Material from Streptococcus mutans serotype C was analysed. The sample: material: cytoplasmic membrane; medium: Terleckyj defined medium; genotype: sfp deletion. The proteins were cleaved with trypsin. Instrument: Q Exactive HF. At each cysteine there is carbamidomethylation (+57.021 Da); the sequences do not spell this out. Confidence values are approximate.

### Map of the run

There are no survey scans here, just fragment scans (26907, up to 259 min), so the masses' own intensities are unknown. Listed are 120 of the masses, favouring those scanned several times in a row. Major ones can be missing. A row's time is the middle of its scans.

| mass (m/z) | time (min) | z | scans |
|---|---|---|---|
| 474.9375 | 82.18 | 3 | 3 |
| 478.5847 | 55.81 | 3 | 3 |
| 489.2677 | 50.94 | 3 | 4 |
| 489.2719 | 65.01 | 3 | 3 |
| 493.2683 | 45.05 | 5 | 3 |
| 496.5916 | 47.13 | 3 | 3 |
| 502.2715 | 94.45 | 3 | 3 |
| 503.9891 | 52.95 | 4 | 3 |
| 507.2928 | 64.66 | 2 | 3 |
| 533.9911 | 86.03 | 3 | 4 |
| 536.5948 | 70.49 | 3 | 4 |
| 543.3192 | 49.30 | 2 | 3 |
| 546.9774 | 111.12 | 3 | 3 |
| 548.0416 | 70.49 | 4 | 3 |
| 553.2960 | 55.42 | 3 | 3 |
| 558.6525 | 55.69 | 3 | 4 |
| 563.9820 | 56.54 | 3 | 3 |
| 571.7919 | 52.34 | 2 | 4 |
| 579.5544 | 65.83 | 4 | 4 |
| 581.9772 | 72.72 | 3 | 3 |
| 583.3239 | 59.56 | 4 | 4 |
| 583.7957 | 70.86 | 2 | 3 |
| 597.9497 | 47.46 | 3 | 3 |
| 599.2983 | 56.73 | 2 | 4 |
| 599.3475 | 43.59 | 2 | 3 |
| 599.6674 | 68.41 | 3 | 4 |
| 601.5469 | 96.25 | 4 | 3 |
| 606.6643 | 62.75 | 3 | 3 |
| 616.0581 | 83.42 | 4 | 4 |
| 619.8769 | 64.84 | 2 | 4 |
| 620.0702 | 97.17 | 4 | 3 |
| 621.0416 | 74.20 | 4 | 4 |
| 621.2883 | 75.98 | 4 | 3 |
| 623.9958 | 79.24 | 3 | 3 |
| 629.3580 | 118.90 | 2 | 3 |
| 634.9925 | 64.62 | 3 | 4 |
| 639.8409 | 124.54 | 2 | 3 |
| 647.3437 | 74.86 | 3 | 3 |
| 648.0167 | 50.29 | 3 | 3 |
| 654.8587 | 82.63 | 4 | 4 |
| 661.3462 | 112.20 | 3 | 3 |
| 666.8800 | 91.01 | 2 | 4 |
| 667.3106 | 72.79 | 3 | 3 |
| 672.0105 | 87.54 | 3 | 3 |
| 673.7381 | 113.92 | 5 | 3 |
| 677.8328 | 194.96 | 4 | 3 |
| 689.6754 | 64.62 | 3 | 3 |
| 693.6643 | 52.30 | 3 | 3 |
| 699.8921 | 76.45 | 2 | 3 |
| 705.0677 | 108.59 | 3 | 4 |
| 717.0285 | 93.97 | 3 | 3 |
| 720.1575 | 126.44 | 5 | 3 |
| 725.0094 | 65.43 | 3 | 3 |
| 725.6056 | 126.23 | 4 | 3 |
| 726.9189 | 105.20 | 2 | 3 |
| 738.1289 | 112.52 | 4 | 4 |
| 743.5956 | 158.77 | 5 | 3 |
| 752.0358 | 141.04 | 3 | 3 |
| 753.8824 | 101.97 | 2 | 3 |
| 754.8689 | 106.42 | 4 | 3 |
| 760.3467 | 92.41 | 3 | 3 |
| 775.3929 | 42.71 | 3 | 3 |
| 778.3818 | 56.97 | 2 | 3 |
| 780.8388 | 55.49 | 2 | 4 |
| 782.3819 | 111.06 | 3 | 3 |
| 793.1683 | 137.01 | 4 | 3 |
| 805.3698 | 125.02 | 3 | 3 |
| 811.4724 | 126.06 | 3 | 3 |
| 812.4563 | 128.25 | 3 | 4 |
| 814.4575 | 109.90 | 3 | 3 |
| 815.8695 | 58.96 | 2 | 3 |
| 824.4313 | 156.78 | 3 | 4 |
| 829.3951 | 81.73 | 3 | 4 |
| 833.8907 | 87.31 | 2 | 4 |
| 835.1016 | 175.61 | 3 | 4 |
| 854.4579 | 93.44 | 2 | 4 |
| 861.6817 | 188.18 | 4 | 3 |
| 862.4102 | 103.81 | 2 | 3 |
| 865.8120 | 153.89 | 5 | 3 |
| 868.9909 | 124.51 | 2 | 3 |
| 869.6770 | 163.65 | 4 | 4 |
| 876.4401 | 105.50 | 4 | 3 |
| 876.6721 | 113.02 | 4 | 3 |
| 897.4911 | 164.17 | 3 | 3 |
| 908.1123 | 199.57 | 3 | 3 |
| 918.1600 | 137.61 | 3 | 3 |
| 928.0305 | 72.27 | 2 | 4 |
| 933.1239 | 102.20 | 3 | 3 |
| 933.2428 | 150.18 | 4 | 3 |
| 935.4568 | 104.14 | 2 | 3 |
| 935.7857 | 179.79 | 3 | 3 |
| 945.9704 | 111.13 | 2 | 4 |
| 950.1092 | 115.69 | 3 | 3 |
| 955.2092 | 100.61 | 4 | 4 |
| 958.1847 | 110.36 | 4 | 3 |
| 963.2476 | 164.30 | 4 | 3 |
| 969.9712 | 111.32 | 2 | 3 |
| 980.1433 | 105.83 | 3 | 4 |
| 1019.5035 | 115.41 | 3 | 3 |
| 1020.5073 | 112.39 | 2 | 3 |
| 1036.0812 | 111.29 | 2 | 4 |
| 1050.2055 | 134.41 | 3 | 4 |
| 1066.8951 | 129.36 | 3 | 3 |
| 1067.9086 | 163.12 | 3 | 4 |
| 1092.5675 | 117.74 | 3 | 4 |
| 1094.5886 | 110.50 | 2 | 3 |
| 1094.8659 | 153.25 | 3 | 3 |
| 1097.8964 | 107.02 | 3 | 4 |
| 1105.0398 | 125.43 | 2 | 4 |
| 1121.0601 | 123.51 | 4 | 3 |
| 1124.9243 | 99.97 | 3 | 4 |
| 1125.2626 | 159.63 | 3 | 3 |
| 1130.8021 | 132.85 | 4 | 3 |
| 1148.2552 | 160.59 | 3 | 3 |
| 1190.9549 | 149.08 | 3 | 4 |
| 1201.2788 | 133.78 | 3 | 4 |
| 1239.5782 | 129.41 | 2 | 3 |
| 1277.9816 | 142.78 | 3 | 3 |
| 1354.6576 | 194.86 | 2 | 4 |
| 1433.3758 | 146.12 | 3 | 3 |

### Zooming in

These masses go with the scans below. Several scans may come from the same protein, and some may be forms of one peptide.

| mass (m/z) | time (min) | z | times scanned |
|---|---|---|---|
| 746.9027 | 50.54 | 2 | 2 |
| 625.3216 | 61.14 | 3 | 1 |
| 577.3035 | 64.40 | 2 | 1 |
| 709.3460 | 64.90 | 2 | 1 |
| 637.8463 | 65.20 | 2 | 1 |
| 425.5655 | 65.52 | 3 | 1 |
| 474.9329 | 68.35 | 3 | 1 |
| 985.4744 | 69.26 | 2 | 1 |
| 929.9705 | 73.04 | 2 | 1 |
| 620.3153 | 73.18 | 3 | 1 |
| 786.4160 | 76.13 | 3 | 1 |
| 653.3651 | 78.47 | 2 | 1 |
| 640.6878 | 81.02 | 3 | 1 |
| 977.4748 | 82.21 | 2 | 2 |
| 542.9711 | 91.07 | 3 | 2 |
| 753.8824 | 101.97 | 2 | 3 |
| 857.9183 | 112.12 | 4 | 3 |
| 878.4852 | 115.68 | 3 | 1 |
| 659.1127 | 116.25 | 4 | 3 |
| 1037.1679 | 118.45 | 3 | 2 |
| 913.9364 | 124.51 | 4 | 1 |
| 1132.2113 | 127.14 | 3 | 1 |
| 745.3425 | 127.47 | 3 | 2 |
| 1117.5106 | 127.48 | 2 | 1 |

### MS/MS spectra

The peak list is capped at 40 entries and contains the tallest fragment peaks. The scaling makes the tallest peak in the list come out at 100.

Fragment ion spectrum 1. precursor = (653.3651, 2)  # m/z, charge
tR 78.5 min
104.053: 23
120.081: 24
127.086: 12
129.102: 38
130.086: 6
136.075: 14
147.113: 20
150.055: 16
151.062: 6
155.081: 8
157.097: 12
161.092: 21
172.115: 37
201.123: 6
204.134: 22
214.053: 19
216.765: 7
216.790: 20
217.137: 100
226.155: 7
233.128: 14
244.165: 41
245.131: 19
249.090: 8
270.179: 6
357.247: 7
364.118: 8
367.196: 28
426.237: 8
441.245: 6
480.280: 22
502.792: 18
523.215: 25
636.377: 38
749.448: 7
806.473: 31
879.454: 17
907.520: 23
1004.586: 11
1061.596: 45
Best match: MLGPTGIGVLYGK [99%]
From: Cysteine desulfurase (IGS65_006575, A0AAX1K0X7)
Assigned peaks: 104.053 M immonium; 127.086 internal-GP-CO; 129.102 y1-H2O; 130.086 y1-NH3; 136.075 Y immonium; 147.113 y1; 155.081 internal-GP; 157.097 internal-GV; 204.134 y2; 217.137 a2; 245.131 b2; 270.179 internal-IGV; 367.196 y3; 426.237 internal-PTGIG; 480.280 y4; 502.792 y10++; 636.377 y6; 749.448 y7; 806.473 y8; 907.520 y9; 1061.596 y11

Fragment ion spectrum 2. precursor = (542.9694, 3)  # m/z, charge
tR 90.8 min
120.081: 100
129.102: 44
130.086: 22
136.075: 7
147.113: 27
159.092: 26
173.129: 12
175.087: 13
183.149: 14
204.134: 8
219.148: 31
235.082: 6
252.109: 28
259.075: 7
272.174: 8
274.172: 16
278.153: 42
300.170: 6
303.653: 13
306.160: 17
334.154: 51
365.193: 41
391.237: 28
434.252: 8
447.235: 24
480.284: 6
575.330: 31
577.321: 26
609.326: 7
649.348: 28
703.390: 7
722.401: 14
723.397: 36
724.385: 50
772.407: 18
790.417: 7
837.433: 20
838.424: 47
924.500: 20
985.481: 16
Best match: INHPIQSIFWIMK [90%]
From: phosphoenolpyruvate carboxykinase (ATP) (IGS65_001645, A0AAX1K3W5)
Assigned peaks: 120.081 F immonium; 129.102 y1-H2O; 130.086 y1-NH3; 147.113 y1; 159.092 W immonium; 252.109 internal-NH; 272.174 internal-WI-CO; 278.153 y2; 300.170 internal-WI; 306.160 internal-FW-CO; 334.154 internal-FW; 365.193 b3; 391.237 y3; 575.330 b5; 577.321 y4; 703.390 b6; 724.385 y5; 772.407 b7-H2O; 790.417 b7; 924.500 y7

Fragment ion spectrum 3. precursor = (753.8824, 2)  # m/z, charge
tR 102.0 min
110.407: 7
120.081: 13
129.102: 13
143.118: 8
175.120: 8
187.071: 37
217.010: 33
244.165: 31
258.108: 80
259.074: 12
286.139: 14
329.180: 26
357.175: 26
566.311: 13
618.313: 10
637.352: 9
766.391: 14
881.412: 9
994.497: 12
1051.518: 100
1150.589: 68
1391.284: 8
Best match: ADAVVGLDEAFMLR [99%]
From: phosphoenolpyruvate carboxykinase (ATP) (IGS65_001645, A0AAX1K3W5)
Assigned peaks: 120.081 F immonium; 175.120 y1; 187.071 b2; 258.108 b3; 286.139 internal-DAV; 329.180 a4; 357.175 b4; 566.311 y4; 637.352 y5; 766.391 y6; 881.412 y7; 994.497 y8; 1051.518 y9; 1150.589 y10

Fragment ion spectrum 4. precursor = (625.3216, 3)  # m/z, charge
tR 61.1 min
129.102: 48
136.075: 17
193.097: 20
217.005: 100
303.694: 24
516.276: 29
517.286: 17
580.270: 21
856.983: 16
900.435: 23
Best match: KSTQAIKPYFQYDQR selected as M+1 [30%]; else KSTQAIKPYFQYDQ[Deamidated]R [10%]; else KSTQAIKPYFQ[Deamidated]YDQR [10%]
From: Uncharacterized protein SMU_988 (SMU_988, P34001), if the peptide is right
Assigned peaks (first sequence): 136.075 Y immonium; 516.276 b5

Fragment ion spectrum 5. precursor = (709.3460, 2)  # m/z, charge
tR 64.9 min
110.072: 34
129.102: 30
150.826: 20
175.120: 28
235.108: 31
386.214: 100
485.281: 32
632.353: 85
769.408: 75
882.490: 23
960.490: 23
Best match: DFDGTLHFVPNR [99%]
From: Mechanosensitive ion channel family protein (IGS65_008080, A0AAX1K2B6)
Assigned peaks: 110.072 H immonium; 175.120 y1; 235.108 a2; 386.214 y3; 485.281 y4; 632.353 y5; 769.408 y6; 882.490 y7

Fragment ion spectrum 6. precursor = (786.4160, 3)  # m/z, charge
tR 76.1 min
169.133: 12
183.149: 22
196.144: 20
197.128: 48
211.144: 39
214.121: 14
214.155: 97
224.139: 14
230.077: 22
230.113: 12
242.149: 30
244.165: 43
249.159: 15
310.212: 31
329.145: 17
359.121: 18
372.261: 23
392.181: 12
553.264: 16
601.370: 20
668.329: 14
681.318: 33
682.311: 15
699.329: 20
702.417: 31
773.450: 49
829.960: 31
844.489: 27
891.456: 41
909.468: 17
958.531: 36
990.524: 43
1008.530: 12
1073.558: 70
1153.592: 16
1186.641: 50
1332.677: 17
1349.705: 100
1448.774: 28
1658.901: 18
Best match: QIVNDEPLVYLDNAATTQKPK [99%]
From: Cysteine desulfurase (IGS65_006575, A0AAX1K0X7)
Assigned peaks: 183.149 internal-PL-CO; 211.144 internal-PL; 214.121 internal-VN; 214.155 a2; 224.139 b2-H2O; 230.077 internal-ND; 230.113 internal-TQ; 242.149 b2; 244.165 y2; 310.212 internal-PLV; 329.145 internal-VND; 359.121 internal-NDE; 372.261 y3; 392.181 internal-YLD; 553.264 b5-NH3; 601.370 y5; 681.318 b6-H2O; 699.329 b6; 702.417 y6; 773.450 y7; 829.960 y15++; 844.489 y8; 891.456 b8-H2O; 909.468 b8; 958.531 y9; 990.524 b9-H2O; 1008.530 b9; 1073.558 y10; 1153.592 b10-H2O; 1186.641 y11; 1332.677 y12-NH3; 1349.705 y12; 1448.774 y13; 1658.901 y15

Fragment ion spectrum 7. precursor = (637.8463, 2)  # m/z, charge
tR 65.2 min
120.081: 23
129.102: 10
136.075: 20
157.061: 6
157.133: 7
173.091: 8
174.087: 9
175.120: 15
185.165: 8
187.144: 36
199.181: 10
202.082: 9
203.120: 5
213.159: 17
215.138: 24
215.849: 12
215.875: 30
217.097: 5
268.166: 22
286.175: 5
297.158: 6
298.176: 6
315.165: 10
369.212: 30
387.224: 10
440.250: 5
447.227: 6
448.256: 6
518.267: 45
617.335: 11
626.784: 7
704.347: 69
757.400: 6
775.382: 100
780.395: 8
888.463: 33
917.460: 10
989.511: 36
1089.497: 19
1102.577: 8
Best match: ATLTLAWGTANR [99%]
From: phosphoenolpyruvate carboxykinase (ATP) (IGS65_001645, A0AAX1K3W5)
Assigned peaks: 173.091 b2; 175.120 y1; 187.144 internal-TL-CO; 215.138 internal-TL; 268.166 b3-H2O; 286.175 b3; 369.212 b4-H2O; 387.224 b4; 518.267 y5; 704.347 y6; 775.382 y7; 888.463 y8; 989.511 y9

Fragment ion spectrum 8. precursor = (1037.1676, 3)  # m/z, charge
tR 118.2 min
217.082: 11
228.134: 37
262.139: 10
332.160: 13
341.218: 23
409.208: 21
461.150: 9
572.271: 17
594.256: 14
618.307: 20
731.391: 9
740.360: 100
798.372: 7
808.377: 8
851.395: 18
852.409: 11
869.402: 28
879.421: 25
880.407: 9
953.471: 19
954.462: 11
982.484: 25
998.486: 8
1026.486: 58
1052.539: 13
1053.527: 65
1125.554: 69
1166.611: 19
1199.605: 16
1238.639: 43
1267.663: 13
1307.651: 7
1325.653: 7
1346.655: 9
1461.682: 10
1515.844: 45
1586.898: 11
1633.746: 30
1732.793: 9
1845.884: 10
Best match: IDVLHDDAFVISEEDGSTIALEPAYFDK [99%]
From: phosphoenolpyruvate carboxykinase (ATP) (IGS65_001645, A0AAX1K3W5)
Assigned peaks: 217.082 internal-SE; 262.139 y2; 332.160 internal-PAY; 409.208 y3; 461.150 internal-SEED; 572.271 y4; 594.256 internal-PAYFD; 740.360 y6; 808.377 b7; 851.395 y7-H2O; 869.402 y7; 879.421 b8; 982.484 y8; 998.486 a9; 1026.486 b9; 1053.527 y9; 1125.554 b10; 1166.611 y10; 1238.639 b11; 1267.663 y11; 1307.651 b12-H2O

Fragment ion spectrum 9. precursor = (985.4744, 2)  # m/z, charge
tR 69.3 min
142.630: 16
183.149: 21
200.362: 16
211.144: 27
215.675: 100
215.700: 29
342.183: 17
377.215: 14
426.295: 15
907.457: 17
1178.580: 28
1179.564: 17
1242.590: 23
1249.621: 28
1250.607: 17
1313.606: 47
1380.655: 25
Best match: VTDPIMASTM[Oxidation]GCTLVTTR [60%]
From: phosphoenolpyruvate carboxykinase (ATP) (IGS65_001645, A0AAX1K3W5), if the peptide is right
Assigned peaks: 342.183 internal-PIM; 377.215 y3; 907.457 y8; 1178.580 y11-CH4SO; 1242.590 y11; 1249.621 y12-CH4SO; 1313.606 y12; 1380.655 y13-CH4SO

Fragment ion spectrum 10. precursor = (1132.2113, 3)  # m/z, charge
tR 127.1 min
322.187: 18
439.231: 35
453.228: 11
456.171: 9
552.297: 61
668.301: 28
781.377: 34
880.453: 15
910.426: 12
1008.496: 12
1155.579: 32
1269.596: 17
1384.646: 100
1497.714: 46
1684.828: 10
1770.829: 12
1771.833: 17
Best match: AHLMVPQDDINNLYSWLNN[Deamidated]FQVLNDTYR [60%]; else AHLMVPQDDINNLYSWLN[Deamidated]NFQVLNDTYR [30%]
From: phosphoenolpyruvate carboxykinase (ATP) (IGS65_001645, A0AAX1K3W5)
Assigned peaks (first sequence): 322.187 b3; 439.231 y3; 453.228 b4; 456.171 internal-PQDD; 552.297 b5; 668.301 y5; 781.377 y6; 880.453 y7; 1155.579 y9; 1384.646 y11; 1497.714 y12; 1770.829 y14; 1771.833 y14 M+1

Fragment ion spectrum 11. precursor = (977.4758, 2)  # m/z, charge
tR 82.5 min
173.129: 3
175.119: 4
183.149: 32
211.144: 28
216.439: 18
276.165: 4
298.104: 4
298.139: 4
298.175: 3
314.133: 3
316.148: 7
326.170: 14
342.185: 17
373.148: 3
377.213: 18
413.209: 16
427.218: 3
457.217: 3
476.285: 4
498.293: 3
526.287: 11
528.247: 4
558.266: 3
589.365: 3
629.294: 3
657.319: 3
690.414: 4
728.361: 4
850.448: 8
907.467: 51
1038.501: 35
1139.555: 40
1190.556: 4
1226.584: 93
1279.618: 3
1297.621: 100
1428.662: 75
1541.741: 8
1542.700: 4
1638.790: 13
Best match: VTDPIMASTMGCTLVTTR [99%]
From: phosphoenolpyruvate carboxykinase (ATP) (IGS65_001645, A0AAX1K3W5)
Assigned peaks: 173.129 a2; 175.119 y1; 183.149 internal-PI-CO; 211.144 internal-PI; 276.165 y2; 298.139 b3-H2O; 314.133 internal-TDP; 316.148 b3; 326.170 internal-DPI; 342.185 internal-PIM; 377.213 y3; 413.209 b4; 427.218 internal-TDPI; 476.285 y4; 498.293 a5; 526.287 b5; 589.365 y5; 657.319 b6; 690.414 y6; 728.361 b7; 850.448 y7; 907.467 y8; 1038.501 y9; 1139.555 y10; 1226.584 y11; 1279.618 y12-H2O; 1297.621 y12; 1428.662 y13; 1541.741 y14; 1638.790 y15

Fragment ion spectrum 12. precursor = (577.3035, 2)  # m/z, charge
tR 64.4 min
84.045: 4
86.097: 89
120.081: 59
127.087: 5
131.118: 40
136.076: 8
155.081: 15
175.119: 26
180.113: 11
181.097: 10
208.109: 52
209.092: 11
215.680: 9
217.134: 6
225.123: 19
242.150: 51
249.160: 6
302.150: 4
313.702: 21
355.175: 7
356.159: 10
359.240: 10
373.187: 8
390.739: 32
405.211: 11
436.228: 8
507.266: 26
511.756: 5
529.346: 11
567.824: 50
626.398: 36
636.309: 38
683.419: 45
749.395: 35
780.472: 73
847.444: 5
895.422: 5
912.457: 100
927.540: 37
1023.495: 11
Best match: LQYLEAFNR [99%]
From: phosphoenolpyruvate carboxykinase (ATP) (IGS65_001645, A0AAX1K3W5)
Assigned peaks: 84.045 E-H2O immonium; 86.097 L/I immonium; 120.081 F immonium; 136.076 Y immonium; 175.119 y1; 225.123 b2-NH3; 242.150 b2; 405.211 b3; 436.228 y3; 507.266 y4; 511.756 y8-H2O++; 636.309 y5; 749.395 y6; 895.422 y7-NH3; 912.457 y7; 1023.495 y8-NH3
Probably co-isolated: QPFPGPGLAIR/2 at m/z 576.83, with 359.240 y3; 373.187 b3; 529.346 y5; 626.398 y6; 683.419 y7; 780.472 y8; 927.540 y9

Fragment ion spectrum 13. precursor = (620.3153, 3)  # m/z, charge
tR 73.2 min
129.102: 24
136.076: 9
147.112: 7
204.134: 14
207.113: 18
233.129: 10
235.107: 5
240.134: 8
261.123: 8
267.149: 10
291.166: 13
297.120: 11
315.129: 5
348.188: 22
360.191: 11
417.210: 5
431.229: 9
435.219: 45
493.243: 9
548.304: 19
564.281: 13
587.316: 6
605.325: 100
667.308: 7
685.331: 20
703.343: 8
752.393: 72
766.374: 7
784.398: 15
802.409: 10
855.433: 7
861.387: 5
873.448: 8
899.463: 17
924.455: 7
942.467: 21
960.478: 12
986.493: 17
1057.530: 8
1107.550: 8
Best match: EGQKPYVASFFGLSGSGK [99%]
From: phosphoenolpyruvate carboxykinase (ATP) (IGS65_001645, A0AAX1K3W5)
Assigned peaks: 129.102 y1-H2O; 136.076 Y immonium; 147.112 y1; 204.134 y2; 207.113 internal-SF-CO; 233.129 internal-PY-CO; 235.107 internal-SF; 261.123 internal-PY; 291.166 y3; 297.120 b3-H2O; 315.129 b3; 348.188 y4; 360.191 internal-PYV; 417.210 y5-H2O; 431.229 internal-PYVA; 435.219 y5; 548.304 y6; 587.316 y7-H2O; 605.325 y7; 685.331 b6-H2O; 703.343 b6; 752.393 y8; 784.398 b7-H2O; 802.409 b7; 855.433 b8-H2O; 873.448 b8; 899.463 y9; 942.467 b9-H2O; 960.478 b9; 986.493 y10; 1057.530 y11; 1107.550 b10

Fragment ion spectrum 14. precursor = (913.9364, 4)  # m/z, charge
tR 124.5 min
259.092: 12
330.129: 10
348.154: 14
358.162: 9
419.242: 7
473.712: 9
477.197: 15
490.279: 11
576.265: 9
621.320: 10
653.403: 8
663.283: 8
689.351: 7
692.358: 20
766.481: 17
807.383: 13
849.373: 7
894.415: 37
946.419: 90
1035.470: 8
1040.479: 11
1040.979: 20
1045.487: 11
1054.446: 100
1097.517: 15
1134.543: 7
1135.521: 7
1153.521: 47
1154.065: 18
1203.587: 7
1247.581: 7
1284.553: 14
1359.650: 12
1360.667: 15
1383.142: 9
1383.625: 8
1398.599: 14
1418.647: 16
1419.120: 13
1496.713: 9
Best match: none found

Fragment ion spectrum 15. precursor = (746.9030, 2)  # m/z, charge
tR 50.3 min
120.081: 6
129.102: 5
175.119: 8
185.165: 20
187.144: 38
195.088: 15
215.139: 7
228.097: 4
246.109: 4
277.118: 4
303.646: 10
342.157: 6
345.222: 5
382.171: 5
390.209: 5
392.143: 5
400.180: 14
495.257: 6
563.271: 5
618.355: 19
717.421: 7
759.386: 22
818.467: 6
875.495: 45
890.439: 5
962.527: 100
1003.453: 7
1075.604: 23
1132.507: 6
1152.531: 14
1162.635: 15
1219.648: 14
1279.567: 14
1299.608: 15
Best match: ATTGSISGTVSSVGIR [99%]
From: Mechanosensitive ion channel family protein (IGS65_008080, A0AAX1K2B6)
Assigned peaks: 175.119 y1; 228.097 internal-TGS-H2O; 246.109 internal-TGS; 345.222 y3; 400.180 b5-H2O; 618.355 y6; 717.421 y7; 818.467 y8; 875.495 y9; 962.527 y10; 1075.604 y11; 1162.635 y12; 1219.648 y13

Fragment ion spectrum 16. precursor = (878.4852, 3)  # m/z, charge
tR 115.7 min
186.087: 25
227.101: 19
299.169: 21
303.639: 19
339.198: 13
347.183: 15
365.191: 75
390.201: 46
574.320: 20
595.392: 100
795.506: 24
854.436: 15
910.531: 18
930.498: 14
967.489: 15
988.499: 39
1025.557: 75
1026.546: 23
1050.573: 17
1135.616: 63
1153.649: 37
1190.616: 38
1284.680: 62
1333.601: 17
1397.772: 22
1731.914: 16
Compared with scan 2, the neutral mass is about 1006.55 Da heavier. The peaks in common include scan 2's b3. Moved by the same mass: that scan's y1 to 1153.649 (y10 here), y2 to 1284.680 (y11 here), y3 to 1397.772 (y12 here).
Best match: INHPIQSIFWIMKDDSLPPLIR [90%]
From: phosphoenolpyruvate carboxykinase (ATP) (IGS65_001645, A0AAX1K3W5)
Assigned peaks: 339.198 internal-PIQ; 347.183 b3-H2O; 365.191 b3; 595.392 y5; 795.506 y7; 910.531 y8; 1025.557 y9; 1050.573 b9; 1153.649 y10; 1284.680 y11; 1397.772 y12

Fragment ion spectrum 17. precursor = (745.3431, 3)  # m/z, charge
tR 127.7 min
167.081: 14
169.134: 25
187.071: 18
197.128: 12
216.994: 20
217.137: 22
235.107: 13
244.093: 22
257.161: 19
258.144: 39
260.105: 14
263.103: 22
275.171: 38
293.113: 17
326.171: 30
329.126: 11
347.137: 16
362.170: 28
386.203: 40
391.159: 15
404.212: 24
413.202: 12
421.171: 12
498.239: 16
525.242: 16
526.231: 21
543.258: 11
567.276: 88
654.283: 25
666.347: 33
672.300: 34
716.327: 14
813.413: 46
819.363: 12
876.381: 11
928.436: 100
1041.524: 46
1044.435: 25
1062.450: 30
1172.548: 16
Best match: QMSPVEFGGEMIDFVYEQK [99%]
From: Cysteine desulfurase (IGS65_006575, A0AAX1K0X7)
Assigned peaks: 169.134 internal-PV-CO; 187.071 internal-GE; 197.128 internal-PV; 235.107 internal-DF-CO; 244.093 internal-GGE; 257.161 y2-H2O; 258.144 y2-NH3; 260.105 b2; 263.103 internal-DF; 275.171 y2; 293.113 internal-YE; 326.171 internal-PVE; 329.126 b3-H2O; 347.137 b3; 362.170 internal-DFV; 386.203 y3-H2O; 391.159 internal-EFGG; 404.212 y3; 413.202 internal-SPVE; 421.171 internal-YEQ; 525.242 b5-H2O; 526.231 b5-NH3; 543.258 b5; 567.276 y4; 654.283 b6-H2O; 666.347 y5; 672.300 b6; 813.413 y6; 819.363 b7; 876.381 b8; 928.436 y7; 1041.524 y8; 1044.435 b10-H2O; 1062.450 b10; 1172.548 y9

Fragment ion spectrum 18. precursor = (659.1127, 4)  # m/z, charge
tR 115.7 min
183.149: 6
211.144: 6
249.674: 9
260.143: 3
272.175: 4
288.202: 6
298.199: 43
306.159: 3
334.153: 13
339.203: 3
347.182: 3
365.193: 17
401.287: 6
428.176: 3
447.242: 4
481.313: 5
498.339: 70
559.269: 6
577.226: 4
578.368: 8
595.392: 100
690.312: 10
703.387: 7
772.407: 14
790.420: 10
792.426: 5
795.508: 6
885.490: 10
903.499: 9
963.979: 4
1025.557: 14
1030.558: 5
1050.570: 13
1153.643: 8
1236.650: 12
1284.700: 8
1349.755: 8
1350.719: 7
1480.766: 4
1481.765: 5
Same neutral mass as scan 16, in a different charge state and at about the same time. The peaks in common include that scan's b3, b9, y5, y7, y9 and y11.
Best match: INHPIQSIFWIMKDDSLPPLIR [99%]
From: phosphoenolpyruvate carboxykinase (ATP) (IGS65_001645, A0AAX1K3W5)
Assigned peaks: 183.149 internal-PI-CO; 211.144 internal-PI; 249.674 y4++; 260.143 internal-MK; 288.202 y2; 298.199 y5++; 306.159 internal-FW-CO; 334.153 internal-FW; 339.203 internal-PIQ; 347.182 b3-H2O; 365.193 b3; 401.287 y3; 481.313 y4-NH3; 498.339 y4; 578.368 y5-NH3; 595.392 y5; 703.387 b6; 772.407 b7-H2O; 790.420 b7; 792.426 y13++; 795.508 y7; 885.490 b8-H2O; 903.499 b8; 1025.557 y9; 1050.570 b9; 1236.650 b10; 1284.700 y11; 1480.766 b12; 1481.765 b12 M+1

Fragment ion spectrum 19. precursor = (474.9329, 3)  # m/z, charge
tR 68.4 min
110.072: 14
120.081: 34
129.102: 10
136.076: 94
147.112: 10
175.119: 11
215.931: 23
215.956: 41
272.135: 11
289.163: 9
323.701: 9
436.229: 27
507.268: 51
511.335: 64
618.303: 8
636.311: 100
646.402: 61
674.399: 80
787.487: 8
Against scan 12, this peptide measures about 269.18 Da heavier. Recurring here: that scan's y1, y3, y4 and y5. Moved by the same mass: that scan's b2 to 511.335 (b4 here), b3 to 674.399 (b5 here).
Best match: IRLQYLEAFNR [99%]
From: phosphoenolpyruvate carboxykinase (ATP) (IGS65_001645, A0AAX1K3W5)
Assigned peaks: 120.081 F immonium; 136.076 Y immonium; 175.119 y1; 272.135 y2-NH3; 289.163 y2; 436.229 y3; 507.268 y4; 511.335 b4; 618.303 y5-H2O; 636.311 y5; 646.402 a5; 674.399 b5; 787.487 b6

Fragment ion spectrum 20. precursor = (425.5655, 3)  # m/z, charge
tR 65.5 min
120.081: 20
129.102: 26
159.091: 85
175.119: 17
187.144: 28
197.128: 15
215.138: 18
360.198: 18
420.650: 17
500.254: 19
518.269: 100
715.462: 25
Best match: ATLTLAWGTANR [90%]
From: phosphoenolpyruvate carboxykinase (ATP) (IGS65_001645, A0AAX1K3W5)
Assigned peaks: 159.091 W immonium; 175.119 y1; 187.144 internal-TL-CO; 197.128 internal-TL-H2O; 215.138 internal-TL; 360.198 y3; 500.254 y5-H2O; 518.269 y5

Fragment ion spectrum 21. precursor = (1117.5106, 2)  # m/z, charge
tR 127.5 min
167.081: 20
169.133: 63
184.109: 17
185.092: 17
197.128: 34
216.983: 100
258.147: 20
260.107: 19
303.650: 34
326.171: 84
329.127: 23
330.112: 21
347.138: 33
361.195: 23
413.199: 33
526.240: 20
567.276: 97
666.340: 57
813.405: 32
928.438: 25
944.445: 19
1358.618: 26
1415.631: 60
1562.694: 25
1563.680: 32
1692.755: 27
The same neutral mass as scan 17, in a different charge state and at about the same time. Recurring here: scan 17's b2, b3, y4, y5, y6 and y7.
Best match: QMSPVEFGGEMIDFVYEQK [99%]
From: Cysteine desulfurase (IGS65_006575, A0AAX1K0X7)
Assigned peaks: 167.081 internal-SP-H2O; 169.133 internal-PV-CO; 185.092 internal-SP; 197.128 internal-PV; 258.147 y2-NH3; 260.107 b2; 326.171 internal-PVE; 329.127 b3-H2O; 330.112 b3-NH3; 347.138 b3; 413.199 internal-SPVE; 526.240 b5-NH3; 567.276 y4; 666.340 y5; 813.405 y6; 928.438 y7; 944.445 y16++; 1358.618 y11; 1415.631 y12; 1562.694 y13

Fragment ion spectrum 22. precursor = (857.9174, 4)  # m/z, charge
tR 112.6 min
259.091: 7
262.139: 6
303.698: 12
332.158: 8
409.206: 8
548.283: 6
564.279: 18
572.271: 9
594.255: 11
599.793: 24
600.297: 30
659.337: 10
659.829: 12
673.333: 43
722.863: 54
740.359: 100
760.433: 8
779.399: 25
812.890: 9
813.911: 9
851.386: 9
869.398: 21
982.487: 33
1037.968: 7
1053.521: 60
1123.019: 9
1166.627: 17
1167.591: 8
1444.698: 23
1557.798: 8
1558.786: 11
Relative to scan 8, this peptide measures about 319.16 Da heavier. Recurring here: that scan's y2, y3, y4, y6, y7, y8 and y9. Moved by the same mass: that scan's b11 to 1557.798 (b13 here).
Best match: YRIDVLHDDAFVISEEDGSTIALEPAYFDK [99%]
From: phosphoenolpyruvate carboxykinase (ATP) (IGS65_001645, A0AAX1K3W5)
Assigned peaks: 259.091 internal-EE; 262.139 y2; 332.158 internal-PAY; 409.206 y3; 548.283 b4; 564.279 b9++; 572.271 y4; 594.255 internal-PAYFD; 599.793 b10++; 600.297 b10++ M+1; 673.333 b11++; 722.863 b12++; 740.359 y6; 760.433 b6; 779.399 b13++; 813.911 b14-H2O++; 851.386 y7-H2O; 869.398 y7; 982.487 y8; 1053.521 y9; 1123.019 b20-H2O++; 1557.798 b13

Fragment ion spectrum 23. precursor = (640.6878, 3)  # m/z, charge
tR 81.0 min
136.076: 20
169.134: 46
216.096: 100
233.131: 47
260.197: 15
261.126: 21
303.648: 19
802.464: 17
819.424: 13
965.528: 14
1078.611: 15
Best match: M[Oxidation]LGPTGIGVLYGKEDILK [90%]
From: Cysteine desulfurase (IGS65_006575, A0AAX1K0X7)
Assigned peaks: 136.076 Y immonium; 233.131 a2; 260.197 y2; 261.126 b2; 802.464 y7; 965.528 y8; 1078.611 y9

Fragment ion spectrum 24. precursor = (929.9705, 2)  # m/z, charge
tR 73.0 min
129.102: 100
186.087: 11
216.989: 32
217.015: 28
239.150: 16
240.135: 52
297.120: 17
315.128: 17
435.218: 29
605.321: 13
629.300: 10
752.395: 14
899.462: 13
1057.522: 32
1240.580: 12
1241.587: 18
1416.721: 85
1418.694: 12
Same neutral mass as scan 13, at another charge and at about the same time. The peaks in common include that scan's b3, y5, y7, y8, y9 and y11.
Best match: EGQKPYVASFFGLSGSGK [90%]
From: phosphoenolpyruvate carboxykinase (ATP) (IGS65_001645, A0AAX1K3W5)
Assigned peaks: 129.102 y1-H2O; 186.087 internal-GQ; 297.120 b3-H2O; 315.128 b3; 435.218 y5; 605.321 y7; 752.395 y8; 899.462 y9; 1057.522 y11; 1416.721 y14

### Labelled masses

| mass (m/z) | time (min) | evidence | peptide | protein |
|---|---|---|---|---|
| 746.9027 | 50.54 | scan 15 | ATTGSISGTVSSVGIR | Mechanosensitive ion channel family protein (A0AAX1K2B6) |
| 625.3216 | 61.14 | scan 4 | KSTQAIKPYFQYDQR selected as M+1 (only a guess) | SMU_988, if the peptide is right |
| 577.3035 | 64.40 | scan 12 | LQYLEAFNR | phosphoenolpyruvate carboxykinase (ATP) (A0AAX1K3W5) |
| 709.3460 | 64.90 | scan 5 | DFDGTLHFVPNR | Mechanosensitive ion channel family protein (A0AAX1K2B6) |
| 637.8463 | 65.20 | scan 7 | ATLTLAWGTANR | phosphoenolpyruvate carboxykinase (ATP) (A0AAX1K3W5) |
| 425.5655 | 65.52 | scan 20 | ATLTLAWGTANR | phosphoenolpyruvate carboxykinase (ATP) (A0AAX1K3W5) |
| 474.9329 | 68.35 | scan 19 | IRLQYLEAFNR | phosphoenolpyruvate carboxykinase (ATP) (A0AAX1K3W5) |
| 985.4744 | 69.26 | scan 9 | VTDPIMASTM[Oxidation]GCTLVTTR (uncertain) | phosphoenolpyruvate carboxykinase (ATP) (A0AAX1K3W5), if the peptide is right |
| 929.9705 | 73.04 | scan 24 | EGQKPYVASFFGLSGSGK | phosphoenolpyruvate carboxykinase (ATP) (A0AAX1K3W5) |
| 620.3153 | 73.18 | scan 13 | EGQKPYVASFFGLSGSGK | phosphoenolpyruvate carboxykinase (ATP) (A0AAX1K3W5) |
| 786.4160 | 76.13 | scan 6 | QIVNDEPLVYLDNAATTQKPK | Cysteine desulfurase (A0AAX1K0X7) |
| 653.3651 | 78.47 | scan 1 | MLGPTGIGVLYGK | Cysteine desulfurase (A0AAX1K0X7) |
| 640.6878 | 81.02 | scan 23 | M[Oxidation]LGPTGIGVLYGKEDILK | Cysteine desulfurase (A0AAX1K0X7) |
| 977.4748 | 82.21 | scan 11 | VTDPIMASTMGCTLVTTR | phosphoenolpyruvate carboxykinase (ATP) (A0AAX1K3W5) |
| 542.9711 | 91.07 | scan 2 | INHPIQSIFWIMK | phosphoenolpyruvate carboxykinase (ATP) (A0AAX1K3W5) |
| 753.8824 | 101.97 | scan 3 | ADAVVGLDEAFMLR | phosphoenolpyruvate carboxykinase (ATP) (A0AAX1K3W5) |
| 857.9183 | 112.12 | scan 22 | YRIDVLHDDAFVISEEDGSTIALEPAYFDK | phosphoenolpyruvate carboxykinase (ATP) (A0AAX1K3W5) |
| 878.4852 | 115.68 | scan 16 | INHPIQSIFWIMKDDSLPPLIR | phosphoenolpyruvate carboxykinase (ATP) (A0AAX1K3W5) |
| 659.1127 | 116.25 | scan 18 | INHPIQSIFWIMKDDSLPPLIR | phosphoenolpyruvate carboxykinase (ATP) (A0AAX1K3W5) |
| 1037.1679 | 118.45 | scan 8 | IDVLHDDAFVISEEDGSTIALEPAYFDK | phosphoenolpyruvate carboxykinase (ATP) (A0AAX1K3W5) |
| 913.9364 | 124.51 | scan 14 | unknown | - |
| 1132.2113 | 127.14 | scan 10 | AHLMVPQDDINNLYSWLNN[Deamidated]FQVLNDTYR (site uncertain) | phosphoenolpyruvate carboxykinase (ATP) (A0AAX1K3W5) |
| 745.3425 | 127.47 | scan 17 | QMSPVEFGGEMIDFVYEQK | Cysteine desulfurase (A0AAX1K0X7) |
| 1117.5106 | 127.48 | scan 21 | QMSPVEFGGEMIDFVYEQK | Cysteine desulfurase (A0AAX1K0X7) |

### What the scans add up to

- Scans 1, 6, 17, 21 and 23: 4 peptides of Cysteine desulfurase (IGS65_006575, A0AAX1K0X7). These scans cover residues 17-37 and 225-261 of its 409 residues.
- Scans 2, 3, 7, 8, 10, 11, 12, 13, 16, 18, 19, 20, 22 and 24: 11 peptides of phosphoenolpyruvate carboxykinase (ATP) (IGS65_001645, A0AAX1K3W5). These scans cover residues 123-164, 219-230, 246-263, 275-304, 362-401 and 513-523 of its 546 residues. Scan 9 may belong here too.
- Scans 5 and 15: 2 peptides of Mechanosensitive ion channel family protein (IGS65_008080, A0AAX1K2B6). These scans cover residues 141-156 and 162-173 of its 285 residues.